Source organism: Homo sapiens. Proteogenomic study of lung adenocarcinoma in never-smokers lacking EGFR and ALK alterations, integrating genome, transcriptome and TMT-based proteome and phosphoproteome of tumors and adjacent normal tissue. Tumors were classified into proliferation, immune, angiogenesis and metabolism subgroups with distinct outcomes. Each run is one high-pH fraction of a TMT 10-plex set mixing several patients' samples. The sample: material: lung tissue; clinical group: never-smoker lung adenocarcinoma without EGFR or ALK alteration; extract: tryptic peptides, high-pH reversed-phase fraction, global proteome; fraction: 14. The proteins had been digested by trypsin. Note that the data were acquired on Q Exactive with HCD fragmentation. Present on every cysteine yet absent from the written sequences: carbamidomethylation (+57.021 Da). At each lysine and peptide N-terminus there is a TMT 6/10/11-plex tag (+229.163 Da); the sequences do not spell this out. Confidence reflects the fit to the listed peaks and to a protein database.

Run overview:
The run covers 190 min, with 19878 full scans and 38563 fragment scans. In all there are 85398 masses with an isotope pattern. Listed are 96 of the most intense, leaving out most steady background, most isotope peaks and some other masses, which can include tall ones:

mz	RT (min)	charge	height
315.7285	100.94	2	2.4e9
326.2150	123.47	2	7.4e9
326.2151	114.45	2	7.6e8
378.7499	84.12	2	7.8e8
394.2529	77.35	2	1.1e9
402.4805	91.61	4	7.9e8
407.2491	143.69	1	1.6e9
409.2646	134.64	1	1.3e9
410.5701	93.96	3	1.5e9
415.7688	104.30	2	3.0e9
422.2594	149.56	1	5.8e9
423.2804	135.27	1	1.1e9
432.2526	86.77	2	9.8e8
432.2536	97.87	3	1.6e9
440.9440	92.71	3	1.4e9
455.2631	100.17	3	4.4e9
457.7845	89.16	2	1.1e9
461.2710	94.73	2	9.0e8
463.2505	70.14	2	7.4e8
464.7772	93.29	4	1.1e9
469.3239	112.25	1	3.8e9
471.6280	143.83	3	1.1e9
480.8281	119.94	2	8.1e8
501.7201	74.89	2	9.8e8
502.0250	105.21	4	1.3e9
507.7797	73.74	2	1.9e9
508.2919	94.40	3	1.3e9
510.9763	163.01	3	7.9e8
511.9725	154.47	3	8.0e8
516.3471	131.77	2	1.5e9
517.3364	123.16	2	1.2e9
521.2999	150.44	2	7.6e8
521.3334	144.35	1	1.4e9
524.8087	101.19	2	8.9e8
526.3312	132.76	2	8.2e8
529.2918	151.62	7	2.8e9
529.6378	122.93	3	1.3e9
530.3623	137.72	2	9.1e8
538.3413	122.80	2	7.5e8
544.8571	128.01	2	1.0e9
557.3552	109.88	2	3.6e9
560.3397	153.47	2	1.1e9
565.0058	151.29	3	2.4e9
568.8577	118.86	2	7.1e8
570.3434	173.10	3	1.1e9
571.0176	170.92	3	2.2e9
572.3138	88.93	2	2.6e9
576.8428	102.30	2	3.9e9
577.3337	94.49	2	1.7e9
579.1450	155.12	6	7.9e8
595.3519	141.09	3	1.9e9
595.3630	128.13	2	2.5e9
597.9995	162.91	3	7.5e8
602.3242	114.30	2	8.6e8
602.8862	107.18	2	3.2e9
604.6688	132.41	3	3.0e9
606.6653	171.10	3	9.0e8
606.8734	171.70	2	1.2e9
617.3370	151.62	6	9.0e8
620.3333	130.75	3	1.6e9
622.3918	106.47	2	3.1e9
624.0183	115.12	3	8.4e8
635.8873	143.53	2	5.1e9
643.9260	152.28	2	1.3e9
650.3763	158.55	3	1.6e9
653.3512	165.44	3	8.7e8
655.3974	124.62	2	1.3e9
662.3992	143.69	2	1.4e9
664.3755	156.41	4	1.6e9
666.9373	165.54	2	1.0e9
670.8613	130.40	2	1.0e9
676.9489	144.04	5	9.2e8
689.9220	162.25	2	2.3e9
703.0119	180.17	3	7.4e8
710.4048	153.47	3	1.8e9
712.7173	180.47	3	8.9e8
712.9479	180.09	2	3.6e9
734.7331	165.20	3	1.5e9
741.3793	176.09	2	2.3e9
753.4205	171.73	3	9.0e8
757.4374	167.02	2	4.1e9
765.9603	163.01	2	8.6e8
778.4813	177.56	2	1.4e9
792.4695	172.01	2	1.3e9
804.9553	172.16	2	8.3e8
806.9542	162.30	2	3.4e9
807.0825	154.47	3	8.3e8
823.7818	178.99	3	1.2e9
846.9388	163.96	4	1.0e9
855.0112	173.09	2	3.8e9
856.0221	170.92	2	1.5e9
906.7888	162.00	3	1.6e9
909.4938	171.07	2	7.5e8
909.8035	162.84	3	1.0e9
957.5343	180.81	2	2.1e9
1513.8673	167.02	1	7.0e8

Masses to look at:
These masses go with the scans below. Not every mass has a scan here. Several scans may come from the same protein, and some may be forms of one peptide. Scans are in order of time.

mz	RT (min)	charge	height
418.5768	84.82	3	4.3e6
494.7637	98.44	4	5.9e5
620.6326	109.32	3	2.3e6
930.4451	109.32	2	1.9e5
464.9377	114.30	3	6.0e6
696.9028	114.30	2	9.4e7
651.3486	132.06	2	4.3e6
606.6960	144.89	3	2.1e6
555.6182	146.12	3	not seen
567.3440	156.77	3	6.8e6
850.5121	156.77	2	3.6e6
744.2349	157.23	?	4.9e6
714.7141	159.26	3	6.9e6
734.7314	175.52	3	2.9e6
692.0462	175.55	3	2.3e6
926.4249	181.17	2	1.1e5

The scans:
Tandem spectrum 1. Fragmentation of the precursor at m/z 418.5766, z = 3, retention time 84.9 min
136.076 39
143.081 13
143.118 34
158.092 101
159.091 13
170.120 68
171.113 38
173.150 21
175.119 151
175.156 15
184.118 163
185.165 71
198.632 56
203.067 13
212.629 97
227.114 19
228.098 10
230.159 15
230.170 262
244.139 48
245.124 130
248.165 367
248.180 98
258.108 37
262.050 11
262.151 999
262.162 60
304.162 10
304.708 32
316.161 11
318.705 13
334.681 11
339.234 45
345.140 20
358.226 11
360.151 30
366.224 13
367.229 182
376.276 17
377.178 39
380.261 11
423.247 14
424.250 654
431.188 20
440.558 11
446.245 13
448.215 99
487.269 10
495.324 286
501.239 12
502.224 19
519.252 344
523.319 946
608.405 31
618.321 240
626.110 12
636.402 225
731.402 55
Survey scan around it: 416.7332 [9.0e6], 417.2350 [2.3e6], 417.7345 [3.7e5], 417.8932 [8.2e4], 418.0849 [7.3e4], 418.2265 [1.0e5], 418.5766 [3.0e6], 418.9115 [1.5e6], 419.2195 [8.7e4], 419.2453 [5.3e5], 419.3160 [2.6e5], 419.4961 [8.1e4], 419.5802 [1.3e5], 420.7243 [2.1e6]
ID: HGVIVAADSR
Reliability: 0.99
From: Proteasome subunit beta type-5 (PSMB5, P28074)
Peaks accounted for: 143.08 is internal AA, 143.12 is internal VA-CO, 158.09 is y1-NH3, 171.11 is internal VA, 175.12 is y1, 184.12 is b1++, 203.07 is internal DS, 212.63 is b2++, 230.17 is intact tag, 244.14 is y2-H2O, 245.12 is y2-NH3, 258.11 is internal AAD, 262.15 is y2, 262.16 is b3++, 318.71 is b4++, 339.23 is a1, 345.14 is internal AADS, 360.15 is y3-NH3, 367.23 is b1, 377.18 is y3, 424.25 is b2, 431.19 is y4-NH3, 448.22 is y4, 495.32 is a3, 501.24 is y5-H2O, 502.22 is y5-NH3, 519.25 is y5, 523.32 is b3, 608.41 is a4, 618.32 is y6, 636.40 is b4, 731.40 is y7

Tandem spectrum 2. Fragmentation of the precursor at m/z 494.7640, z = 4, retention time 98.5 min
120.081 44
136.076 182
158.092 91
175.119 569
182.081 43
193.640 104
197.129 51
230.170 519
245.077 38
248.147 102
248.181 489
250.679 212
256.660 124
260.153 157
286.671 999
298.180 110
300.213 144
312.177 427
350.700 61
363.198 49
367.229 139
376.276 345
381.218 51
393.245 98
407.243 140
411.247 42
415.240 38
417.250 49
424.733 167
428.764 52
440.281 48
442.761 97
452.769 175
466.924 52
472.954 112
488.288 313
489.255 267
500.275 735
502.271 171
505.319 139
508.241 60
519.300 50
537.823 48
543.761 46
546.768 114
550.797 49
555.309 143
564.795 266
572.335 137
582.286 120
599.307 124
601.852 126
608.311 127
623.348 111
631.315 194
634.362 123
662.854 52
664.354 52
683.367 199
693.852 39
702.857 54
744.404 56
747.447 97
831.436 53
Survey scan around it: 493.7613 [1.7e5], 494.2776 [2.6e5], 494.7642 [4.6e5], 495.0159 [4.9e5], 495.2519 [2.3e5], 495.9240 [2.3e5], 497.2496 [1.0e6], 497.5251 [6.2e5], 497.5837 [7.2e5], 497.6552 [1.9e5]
ID: RADQLADESLESTRR
Reliability: 0.99
From: Synaptosomal-associated protein 25 (SNAP25, P60880)
Peaks accounted for: 158.09 is y1-NH3, 175.12 is y1, 193.64 is b1++, 230.17 is intact tag, 245.08 is internal DE, 260.15 is y4++, 286.67 is b3++, 350.70 is b4++, 381.22 is y6++, 407.24 is b5++, 415.24 is y3-NH3, 424.73 is y7++, 440.28 is b2-NH3, 442.76 is b6++, 489.26 is y8++, 500.28 is b7++, 502.27 is y4-NH3, 519.30 is y4, 546.77 is y9++, 555.31 is b3-NH3, 564.80 is b8++, 572.34 is b3, 582.29 is y10++, 599.31 is b9-H2O++, 608.31 is b9++, 631.32 is y5-NH3, 683.37 is b4-NH3, 693.85 is y12-H2O++, 702.86 is y12++, 744.40 is y6-NH3, 831.44 is y7-NH3

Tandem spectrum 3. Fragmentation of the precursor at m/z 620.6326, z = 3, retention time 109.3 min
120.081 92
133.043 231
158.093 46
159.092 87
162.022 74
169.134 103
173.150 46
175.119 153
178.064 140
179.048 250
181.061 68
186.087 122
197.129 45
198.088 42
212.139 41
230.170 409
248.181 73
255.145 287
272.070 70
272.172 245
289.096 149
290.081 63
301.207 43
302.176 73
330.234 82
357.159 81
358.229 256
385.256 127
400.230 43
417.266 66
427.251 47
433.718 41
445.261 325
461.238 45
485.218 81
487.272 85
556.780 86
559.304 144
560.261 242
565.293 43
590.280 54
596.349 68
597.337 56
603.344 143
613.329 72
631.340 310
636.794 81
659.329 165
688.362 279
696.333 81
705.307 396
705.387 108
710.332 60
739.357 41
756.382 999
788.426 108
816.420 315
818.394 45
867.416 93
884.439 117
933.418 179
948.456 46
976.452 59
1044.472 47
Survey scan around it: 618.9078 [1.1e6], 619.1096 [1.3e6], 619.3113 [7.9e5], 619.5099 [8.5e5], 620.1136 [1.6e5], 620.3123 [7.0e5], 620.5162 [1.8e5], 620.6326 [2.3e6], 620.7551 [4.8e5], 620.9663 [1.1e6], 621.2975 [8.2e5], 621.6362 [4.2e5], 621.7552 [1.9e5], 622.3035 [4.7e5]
ID: QSWGQCQPVCQPR
Reliability: 0.99
From: Nephronectin (NPNT, Q6UXI9)
Peaks accounted for: 133.04 is immonium C(cam), 158.09 is y1-NH3, 159.09 is immonium W, 169.13 is internal PV-CO, 175.12 is y1, 186.09 is internal GQ, 197.13 is internal PV, 230.17 is intact tag, 255.15 is y2-NH3, 272.17 is y2, 289.10 is internal QC, 330.23 is a1, 357.16 is internal PVC, 358.23 is b1, 400.23 is y3, 417.27 is a2, 427.25 is b2-H2O, 445.26 is b2, 485.22 is internal CQPV, 560.26 is y4, 603.34 is a3, 613.33 is b3-H2O, 631.34 is b3, 659.33 is y5, 688.36 is b4, 739.36 is y6-NH3, 756.38 is y6, 788.43 is a5, 816.42 is b5, 867.42 is y7-NH3, 884.44 is y7, 948.46 is a6, 976.45 is b6, 1044.47 is y8

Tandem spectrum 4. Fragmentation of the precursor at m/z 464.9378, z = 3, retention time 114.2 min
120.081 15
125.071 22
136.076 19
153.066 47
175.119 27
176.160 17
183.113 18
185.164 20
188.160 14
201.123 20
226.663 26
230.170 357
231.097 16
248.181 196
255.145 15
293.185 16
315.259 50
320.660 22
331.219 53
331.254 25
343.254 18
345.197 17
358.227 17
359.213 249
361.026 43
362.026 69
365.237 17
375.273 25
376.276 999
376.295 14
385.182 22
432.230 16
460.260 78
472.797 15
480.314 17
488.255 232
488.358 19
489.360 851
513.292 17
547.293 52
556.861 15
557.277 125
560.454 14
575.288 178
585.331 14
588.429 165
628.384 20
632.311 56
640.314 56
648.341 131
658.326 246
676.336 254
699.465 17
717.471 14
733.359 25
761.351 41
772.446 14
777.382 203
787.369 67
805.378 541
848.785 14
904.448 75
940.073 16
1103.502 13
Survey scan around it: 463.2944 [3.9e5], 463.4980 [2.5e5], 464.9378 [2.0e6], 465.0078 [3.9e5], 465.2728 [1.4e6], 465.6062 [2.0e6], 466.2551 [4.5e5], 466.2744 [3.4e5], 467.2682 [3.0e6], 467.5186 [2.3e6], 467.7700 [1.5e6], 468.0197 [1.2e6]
ID: EESTEVLK
Reliability: 0.99
From: Calpastatin (CAST, P20810)
Peaks accounted for: 230.17 is intact tag, 231.10 is internal TE, 331.22 is a1, 359.21 is b1, 376.28 is y1, 460.26 is a2, 488.26 is b2, 489.36 is y2, 547.29 is a3, 557.28 is b3-H2O, 575.29 is b3, 588.43 is y3, 648.34 is a4, 658.33 is b4-H2O, 676.34 is b4, 699.47 is y4-H2O, 717.47 is y4, 777.38 is a5, 787.37 is b5-H2O, 805.38 is b5, 904.45 is b6

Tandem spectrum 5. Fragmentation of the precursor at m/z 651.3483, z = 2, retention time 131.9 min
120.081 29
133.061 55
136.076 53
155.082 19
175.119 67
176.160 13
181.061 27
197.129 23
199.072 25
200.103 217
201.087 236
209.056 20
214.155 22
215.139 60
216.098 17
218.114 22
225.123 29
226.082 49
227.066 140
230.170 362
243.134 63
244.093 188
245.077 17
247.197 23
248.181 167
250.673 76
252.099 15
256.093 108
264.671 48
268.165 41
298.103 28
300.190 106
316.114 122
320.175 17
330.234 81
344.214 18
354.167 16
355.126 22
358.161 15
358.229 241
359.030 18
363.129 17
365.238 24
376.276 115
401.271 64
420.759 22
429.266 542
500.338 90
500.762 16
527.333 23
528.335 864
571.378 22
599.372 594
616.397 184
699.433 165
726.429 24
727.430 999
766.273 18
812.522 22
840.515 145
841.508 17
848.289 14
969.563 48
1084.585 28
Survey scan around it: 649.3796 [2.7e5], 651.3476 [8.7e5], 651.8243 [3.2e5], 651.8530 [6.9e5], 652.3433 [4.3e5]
ID: QAVAQLEDQA
Reliability: 0.99
From: Selenocysteine lyase (SCLY, Q96I15)
Peaks accounted for: 200.10 is y2-H2O, 201.09 is y2-NH3, 215.14 is internal LE-CO, 216.10 is internal DQ-CO, 218.11 is y2, 225.12 is internal LE-H2O, 227.07 is internal ED-H2O, 230.17 is intact tag, 243.13 is internal LE, 244.09 is internal DQ, 245.08 is internal ED, 316.11 is y3-NH3, 330.23 is a1, 358.16 is internal LED, 358.23 is b1, 401.27 is a2, 429.27 is b2, 500.34 is a3, 528.34 is b3, 571.38 is a4, 599.37 is b4, 699.43 is a5, 727.43 is b5, 812.52 is a6, 840.52 is b6, 969.56 is b7, 1084.59 is b8

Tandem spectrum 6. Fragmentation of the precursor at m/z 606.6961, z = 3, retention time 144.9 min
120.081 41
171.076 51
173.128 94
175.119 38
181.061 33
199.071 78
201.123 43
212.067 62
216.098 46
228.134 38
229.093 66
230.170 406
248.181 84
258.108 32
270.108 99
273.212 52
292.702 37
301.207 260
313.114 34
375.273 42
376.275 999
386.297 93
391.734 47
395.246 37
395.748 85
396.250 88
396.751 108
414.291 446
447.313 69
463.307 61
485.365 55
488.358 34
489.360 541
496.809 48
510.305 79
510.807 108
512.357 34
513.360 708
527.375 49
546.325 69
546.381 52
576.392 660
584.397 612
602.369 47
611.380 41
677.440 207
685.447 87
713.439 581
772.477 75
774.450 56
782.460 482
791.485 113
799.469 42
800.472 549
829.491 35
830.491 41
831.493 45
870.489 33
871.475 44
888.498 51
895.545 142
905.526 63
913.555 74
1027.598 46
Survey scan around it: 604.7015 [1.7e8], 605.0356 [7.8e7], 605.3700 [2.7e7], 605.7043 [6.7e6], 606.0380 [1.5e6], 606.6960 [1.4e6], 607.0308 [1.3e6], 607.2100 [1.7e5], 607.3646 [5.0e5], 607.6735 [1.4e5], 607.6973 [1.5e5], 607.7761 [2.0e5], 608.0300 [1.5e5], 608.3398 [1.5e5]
ID: AIVAESLNNTSIK
Reliability: 0.99
From: Replication factor C subunit 1 (RFC1, P35251)
Peaks accounted for: 173.13 is internal SL-CO, 201.12 is internal SL, 216.10 is internal NT, 228.13 is internal LN, 229.09 is internal NN, 230.17 is intact tag, 273.21 is a1, 301.21 is b1, 376.28 is y1, 386.30 is a2, 414.29 is b2, 485.37 is a3, 489.36 is y2, 513.36 is b3, 576.39 is y3, 584.40 is b4, 677.44 is y4, 685.45 is a5, 713.44 is b5, 772.48 is a6, 774.45 is y5-NH3, 782.46 is b6-H2O, 791.49 is y5, 800.47 is b6, 888.50 is y6-NH3, 895.55 is b7-H2O, 905.53 is y6, 913.56 is b7, 1027.60 is b8

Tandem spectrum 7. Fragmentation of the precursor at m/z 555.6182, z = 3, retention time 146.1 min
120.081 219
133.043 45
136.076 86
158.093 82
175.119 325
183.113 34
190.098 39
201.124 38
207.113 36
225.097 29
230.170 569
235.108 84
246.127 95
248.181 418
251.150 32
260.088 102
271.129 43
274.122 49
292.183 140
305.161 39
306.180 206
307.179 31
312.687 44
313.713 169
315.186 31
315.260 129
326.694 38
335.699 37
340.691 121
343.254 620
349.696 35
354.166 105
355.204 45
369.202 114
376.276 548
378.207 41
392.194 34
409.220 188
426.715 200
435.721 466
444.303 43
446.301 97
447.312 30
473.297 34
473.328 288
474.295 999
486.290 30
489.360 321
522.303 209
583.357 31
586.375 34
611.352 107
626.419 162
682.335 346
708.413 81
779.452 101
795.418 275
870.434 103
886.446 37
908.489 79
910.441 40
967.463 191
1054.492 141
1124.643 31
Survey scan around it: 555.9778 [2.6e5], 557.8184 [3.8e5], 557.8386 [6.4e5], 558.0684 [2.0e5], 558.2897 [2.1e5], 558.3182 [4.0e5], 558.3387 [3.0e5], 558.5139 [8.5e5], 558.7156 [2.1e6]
ID: LMHSGDLCLSFR
Reliability: 0.99
From: Nephronectin (NPNT, Q6UXI9)
Peaks accounted for: 120.08 is immonium F, 133.04 is immonium C(cam), 158.09 is y1-NH3, 175.12 is y1, 183.11 is internal LS-H2O, 201.12 is internal LS, 207.11 is internal SF-CO, 225.10 is internal HS, 230.17 is intact tag, 235.11 is internal SF, 246.13 is internal LC-CO, 260.09 is internal SGD, 274.12 is internal LC, 305.16 is y2-NH3, 306.18 is b3++, 315.26 is a1, 340.69 is b4-H2O++, 343.25 is b1, 349.70 is b4++, 369.20 is b5-H2O++, 378.21 is b5++, 392.19 is y3-NH3, 409.22 is y3, 426.72 is b6-H2O++, 435.72 is b6++, 446.30 is a2, 474.30 is b2, 522.30 is y4, 583.36 is a3, 611.35 is b3, 682.34 is y5, 795.42 is y6, 870.43 is b6, 910.44 is y7, 967.46 is y8, 1054.49 is y9

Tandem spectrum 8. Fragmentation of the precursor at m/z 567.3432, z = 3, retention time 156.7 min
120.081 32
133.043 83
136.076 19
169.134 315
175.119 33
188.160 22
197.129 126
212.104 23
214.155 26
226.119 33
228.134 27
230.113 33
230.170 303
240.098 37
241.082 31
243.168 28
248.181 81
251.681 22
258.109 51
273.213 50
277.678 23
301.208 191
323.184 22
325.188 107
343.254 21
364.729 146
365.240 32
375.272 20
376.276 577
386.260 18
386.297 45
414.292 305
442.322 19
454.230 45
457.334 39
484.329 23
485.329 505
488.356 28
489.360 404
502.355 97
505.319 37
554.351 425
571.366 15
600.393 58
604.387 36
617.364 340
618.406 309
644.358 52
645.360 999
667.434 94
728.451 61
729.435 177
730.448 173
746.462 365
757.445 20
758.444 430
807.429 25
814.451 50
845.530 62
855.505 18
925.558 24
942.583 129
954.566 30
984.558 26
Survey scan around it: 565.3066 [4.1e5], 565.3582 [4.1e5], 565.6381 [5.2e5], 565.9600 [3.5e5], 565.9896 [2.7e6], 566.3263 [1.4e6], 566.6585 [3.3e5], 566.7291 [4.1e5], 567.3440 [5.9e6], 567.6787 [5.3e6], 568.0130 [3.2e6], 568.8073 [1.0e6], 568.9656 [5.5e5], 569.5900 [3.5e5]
ID: ALACIPVQELK
Reliability: 0.99
From: Peptide-N(4)-(N-acetyl-beta-glucosaminyl)asparagine amidase (NGLY1, Q96IV0)
Peaks accounted for: 133.04 is immonium C(cam), 169.13 is internal PV-CO, 197.13 is internal PV, 228.13 is internal VQ, 230.11 is internal QE-CO, 230.17 is intact tag, 240.10 is internal QE-H2O, 258.11 is internal QE, 273.21 is a1, 301.21 is b1, 325.19 is internal PVQ, 364.73 is y4-H2O++, 376.28 is y1, 386.30 is a2, 414.29 is b2, 454.23 is internal PVQE, 457.33 is a3, 485.33 is b3, 489.36 is y2, 600.39 is y3-H2O, 617.36 is a4, 618.41 is y3, 645.36 is b4, 728.45 is y4-H2O, 729.44 is y4-NH3, 730.45 is a5, 746.46 is y4, 758.44 is b5, 845.53 is y5, 855.51 is b6, 925.56 is y6-NH3, 942.58 is y6, 954.57 is b7

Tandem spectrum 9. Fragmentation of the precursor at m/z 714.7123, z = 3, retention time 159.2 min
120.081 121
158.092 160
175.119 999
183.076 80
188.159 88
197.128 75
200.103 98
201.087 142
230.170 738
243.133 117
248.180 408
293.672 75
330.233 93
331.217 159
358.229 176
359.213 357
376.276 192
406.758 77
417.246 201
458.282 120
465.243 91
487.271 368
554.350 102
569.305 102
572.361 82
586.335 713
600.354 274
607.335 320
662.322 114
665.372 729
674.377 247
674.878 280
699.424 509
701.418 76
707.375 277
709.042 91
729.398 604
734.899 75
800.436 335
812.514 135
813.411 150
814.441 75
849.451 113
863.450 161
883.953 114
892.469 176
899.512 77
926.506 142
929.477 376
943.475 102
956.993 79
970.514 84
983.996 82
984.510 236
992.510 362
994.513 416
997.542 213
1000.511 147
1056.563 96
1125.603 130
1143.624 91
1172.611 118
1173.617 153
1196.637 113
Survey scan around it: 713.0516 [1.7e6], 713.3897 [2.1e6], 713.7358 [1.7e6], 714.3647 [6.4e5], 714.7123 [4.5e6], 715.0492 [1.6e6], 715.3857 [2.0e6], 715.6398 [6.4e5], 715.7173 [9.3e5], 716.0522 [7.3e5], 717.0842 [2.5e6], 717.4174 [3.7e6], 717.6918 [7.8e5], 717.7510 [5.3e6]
ID: EQLEAEAQALRQELER
Reliability: 0.90
From: Pre-B-cell leukemia transcription factor-interacting protein 1 (PBXIP1, Q96AQ6)
Peaks accounted for: 158.09 is y1-NH3, 175.12 is y1, 183.08 is internal EA-H2O, 200.10 is internal AQ, 201.09 is internal EA, 230.17 is intact tag, 243.13 is internal LE, 331.22 is a1, 359.21 is b1, 417.25 is y3, 487.27 is b2, 572.36 is a3, 600.35 is b3, 607.34 is y10++, 707.38 is y12++, 709.04 is p-NH3+++, 729.40 is b4, 734.90 is b11++, 800.44 is b5, 863.45 is b13++, 883.95 is y15-NH3++, 892.47 is y15++, 926.51 is y7-NH3, 929.48 is b6, 984.51 is b15++, 997.54 is y8-NH3, 1000.51 is b7, 1125.60 is y9-NH3, 1196.64 is y10-NH3

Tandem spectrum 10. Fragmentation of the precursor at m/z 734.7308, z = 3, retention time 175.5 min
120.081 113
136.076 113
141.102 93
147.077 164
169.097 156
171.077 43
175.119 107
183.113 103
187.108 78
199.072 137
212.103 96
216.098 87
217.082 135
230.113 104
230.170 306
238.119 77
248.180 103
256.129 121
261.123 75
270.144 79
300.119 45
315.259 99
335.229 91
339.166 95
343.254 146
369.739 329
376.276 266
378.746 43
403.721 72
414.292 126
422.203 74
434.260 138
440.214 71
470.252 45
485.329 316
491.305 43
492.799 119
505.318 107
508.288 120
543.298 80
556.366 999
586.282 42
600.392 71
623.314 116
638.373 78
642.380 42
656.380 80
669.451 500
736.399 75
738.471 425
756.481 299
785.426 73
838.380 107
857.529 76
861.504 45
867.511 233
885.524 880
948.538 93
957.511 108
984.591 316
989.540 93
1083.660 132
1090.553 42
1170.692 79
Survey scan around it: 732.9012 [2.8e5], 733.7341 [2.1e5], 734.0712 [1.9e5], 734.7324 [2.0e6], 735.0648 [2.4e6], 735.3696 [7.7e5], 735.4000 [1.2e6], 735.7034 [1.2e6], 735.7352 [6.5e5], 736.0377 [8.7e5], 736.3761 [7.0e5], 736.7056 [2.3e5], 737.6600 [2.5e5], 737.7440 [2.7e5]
ID: LAAAISEVVSQTPASTTQAGA
Reliability: 0.99
From: Calpastatin (CAST, P20810)
Peaks accounted for: 141.10 is internal PA-CO, 147.08 is y2, 169.10 is internal PA, 187.11 is internal VS, 199.07 is internal SE-H2O, 212.10 is internal QT-H2O, 216.10 is internal SQ, 217.08 is internal SE, 230.11 is internal QT, 230.17 is intact tag, 238.12 is internal PAS-H2O, 256.13 is internal PAS, 270.14 is internal TPA, 315.26 is a1, 343.25 is b1, 414.29 is b2, 485.33 is b3, 556.37 is b4, 586.28 is internal PASTTQ, 669.45 is b5, 738.47 is b6-H2O, 756.48 is b6, 857.53 is a7, 867.51 is b7-H2O, 885.52 is b7, 984.59 is b8, 1083.66 is b9, 1170.69 is b10

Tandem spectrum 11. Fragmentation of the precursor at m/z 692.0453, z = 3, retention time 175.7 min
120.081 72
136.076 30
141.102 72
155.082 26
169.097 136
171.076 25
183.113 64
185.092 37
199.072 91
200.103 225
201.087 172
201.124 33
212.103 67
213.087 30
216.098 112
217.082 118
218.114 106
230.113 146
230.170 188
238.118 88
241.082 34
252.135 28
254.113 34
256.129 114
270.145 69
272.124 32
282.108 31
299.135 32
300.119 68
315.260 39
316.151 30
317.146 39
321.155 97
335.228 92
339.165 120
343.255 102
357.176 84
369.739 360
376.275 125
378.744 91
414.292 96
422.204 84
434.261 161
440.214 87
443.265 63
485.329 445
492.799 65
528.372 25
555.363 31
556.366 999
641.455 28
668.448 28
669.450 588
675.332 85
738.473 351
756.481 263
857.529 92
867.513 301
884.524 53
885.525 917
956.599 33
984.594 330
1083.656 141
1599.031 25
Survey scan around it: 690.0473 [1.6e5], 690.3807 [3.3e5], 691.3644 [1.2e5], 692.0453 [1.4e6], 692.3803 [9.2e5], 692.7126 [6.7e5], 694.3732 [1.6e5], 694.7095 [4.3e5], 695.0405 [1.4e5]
Compared with scan 10, the neutral mass is about 128.06 Da lighter. The peaks in common include scan 10's b2, b3, b4, b5, b6, b7, b8 and b9.
ID: LAAAISEVVSQTPASTTQA
Reliability: 0.99
From: Calpastatin (CAST, P20810)
Peaks accounted for: 141.10 is internal PA-CO, 169.10 is internal PA, 183.11 is internal IS-H2O, 199.07 is internal SE-H2O, 200.10 is y2-H2O, 201.09 is y2-NH3, 201.12 is internal IS, 212.10 is internal QT-H2O, 216.10 is internal SQ, 217.08 is internal SE, 218.11 is y2, 230.11 is internal QT, 230.17 is intact tag, 238.12 is internal PAS-H2O, 252.14 is internal TPA-H2O, 256.13 is internal PAS, 270.15 is internal TPA, 299.14 is internal SQT-H2O, 315.26 is a1, 316.15 is internal SEV, 317.15 is internal SQT, 343.26 is b1, 357.18 is internal TPAS, 414.29 is b2, 485.33 is b3, 528.37 is a4, 556.37 is b4, 641.46 is a5, 669.45 is b5, 675.33 is y7, 738.47 is b6-H2O, 756.48 is b6, 857.53 is a7, 867.51 is b7-H2O, 885.53 is b7, 956.60 is a8, 984.59 is b8, 1083.66 is b9

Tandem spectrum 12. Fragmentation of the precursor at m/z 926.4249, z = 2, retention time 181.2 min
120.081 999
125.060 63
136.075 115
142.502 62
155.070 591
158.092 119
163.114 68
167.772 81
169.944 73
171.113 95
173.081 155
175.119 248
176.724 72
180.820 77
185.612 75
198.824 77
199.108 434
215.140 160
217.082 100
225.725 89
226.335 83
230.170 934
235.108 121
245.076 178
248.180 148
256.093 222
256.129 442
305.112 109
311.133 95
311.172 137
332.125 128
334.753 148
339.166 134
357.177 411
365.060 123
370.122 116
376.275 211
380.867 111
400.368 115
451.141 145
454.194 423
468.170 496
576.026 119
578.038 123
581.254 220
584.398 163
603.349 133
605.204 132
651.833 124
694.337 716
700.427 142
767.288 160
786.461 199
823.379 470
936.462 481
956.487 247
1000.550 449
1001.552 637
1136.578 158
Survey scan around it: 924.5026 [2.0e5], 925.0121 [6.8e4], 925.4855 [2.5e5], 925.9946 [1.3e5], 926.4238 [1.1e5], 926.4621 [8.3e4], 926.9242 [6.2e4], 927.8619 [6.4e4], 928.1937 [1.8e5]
ID: unknown

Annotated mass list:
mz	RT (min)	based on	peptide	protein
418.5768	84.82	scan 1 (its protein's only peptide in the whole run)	HGVIVAADSR	PSMB5 (rests on one peptide)
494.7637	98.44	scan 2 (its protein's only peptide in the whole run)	RADQLADESLESTRR	SNAP25 (rests on one peptide)
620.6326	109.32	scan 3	QSWGQCQPVCQPR	NPNT
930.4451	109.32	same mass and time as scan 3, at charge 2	QSWGQCQPVCQPR	NPNT
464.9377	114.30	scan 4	EESTEVLK	CAST
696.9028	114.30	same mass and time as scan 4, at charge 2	EESTEVLK	CAST
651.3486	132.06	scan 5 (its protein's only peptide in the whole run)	QAVAQLEDQA	SCLY (rests on one peptide)
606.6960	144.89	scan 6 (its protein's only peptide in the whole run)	AIVAESLNNTSIK	RFC1 (rests on one peptide)
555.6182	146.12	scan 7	LMHSGDLCLSFR	NPNT
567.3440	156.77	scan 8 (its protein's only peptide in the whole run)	ALACIPVQELK	NGLY1 (rests on one peptide)
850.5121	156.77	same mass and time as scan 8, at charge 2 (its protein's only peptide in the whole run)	ALACIPVQELK	NGLY1 (rests on one peptide)
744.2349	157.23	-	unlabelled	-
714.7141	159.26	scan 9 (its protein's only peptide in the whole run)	EQLEAEAQALRQELER	PBXIP1 (rests on one peptide)
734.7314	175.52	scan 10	LAAAISEVVSQTPASTTQAGA	CAST
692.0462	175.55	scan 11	LAAAISEVVSQTPASTTQA	CAST
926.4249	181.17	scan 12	unlabelled	-

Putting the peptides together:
- Scans 3 and 7: 2 peptides of Nephronectin (NPNT, Q6UXI9). These scans cover residues 51-63 and 475-486 of its 565 residues.
- Scans 4, 10 and 11: 3 peptides of Calpastatin (CAST, P20810). These scans cover residues 254-261 and 535-555 of its 708 residues.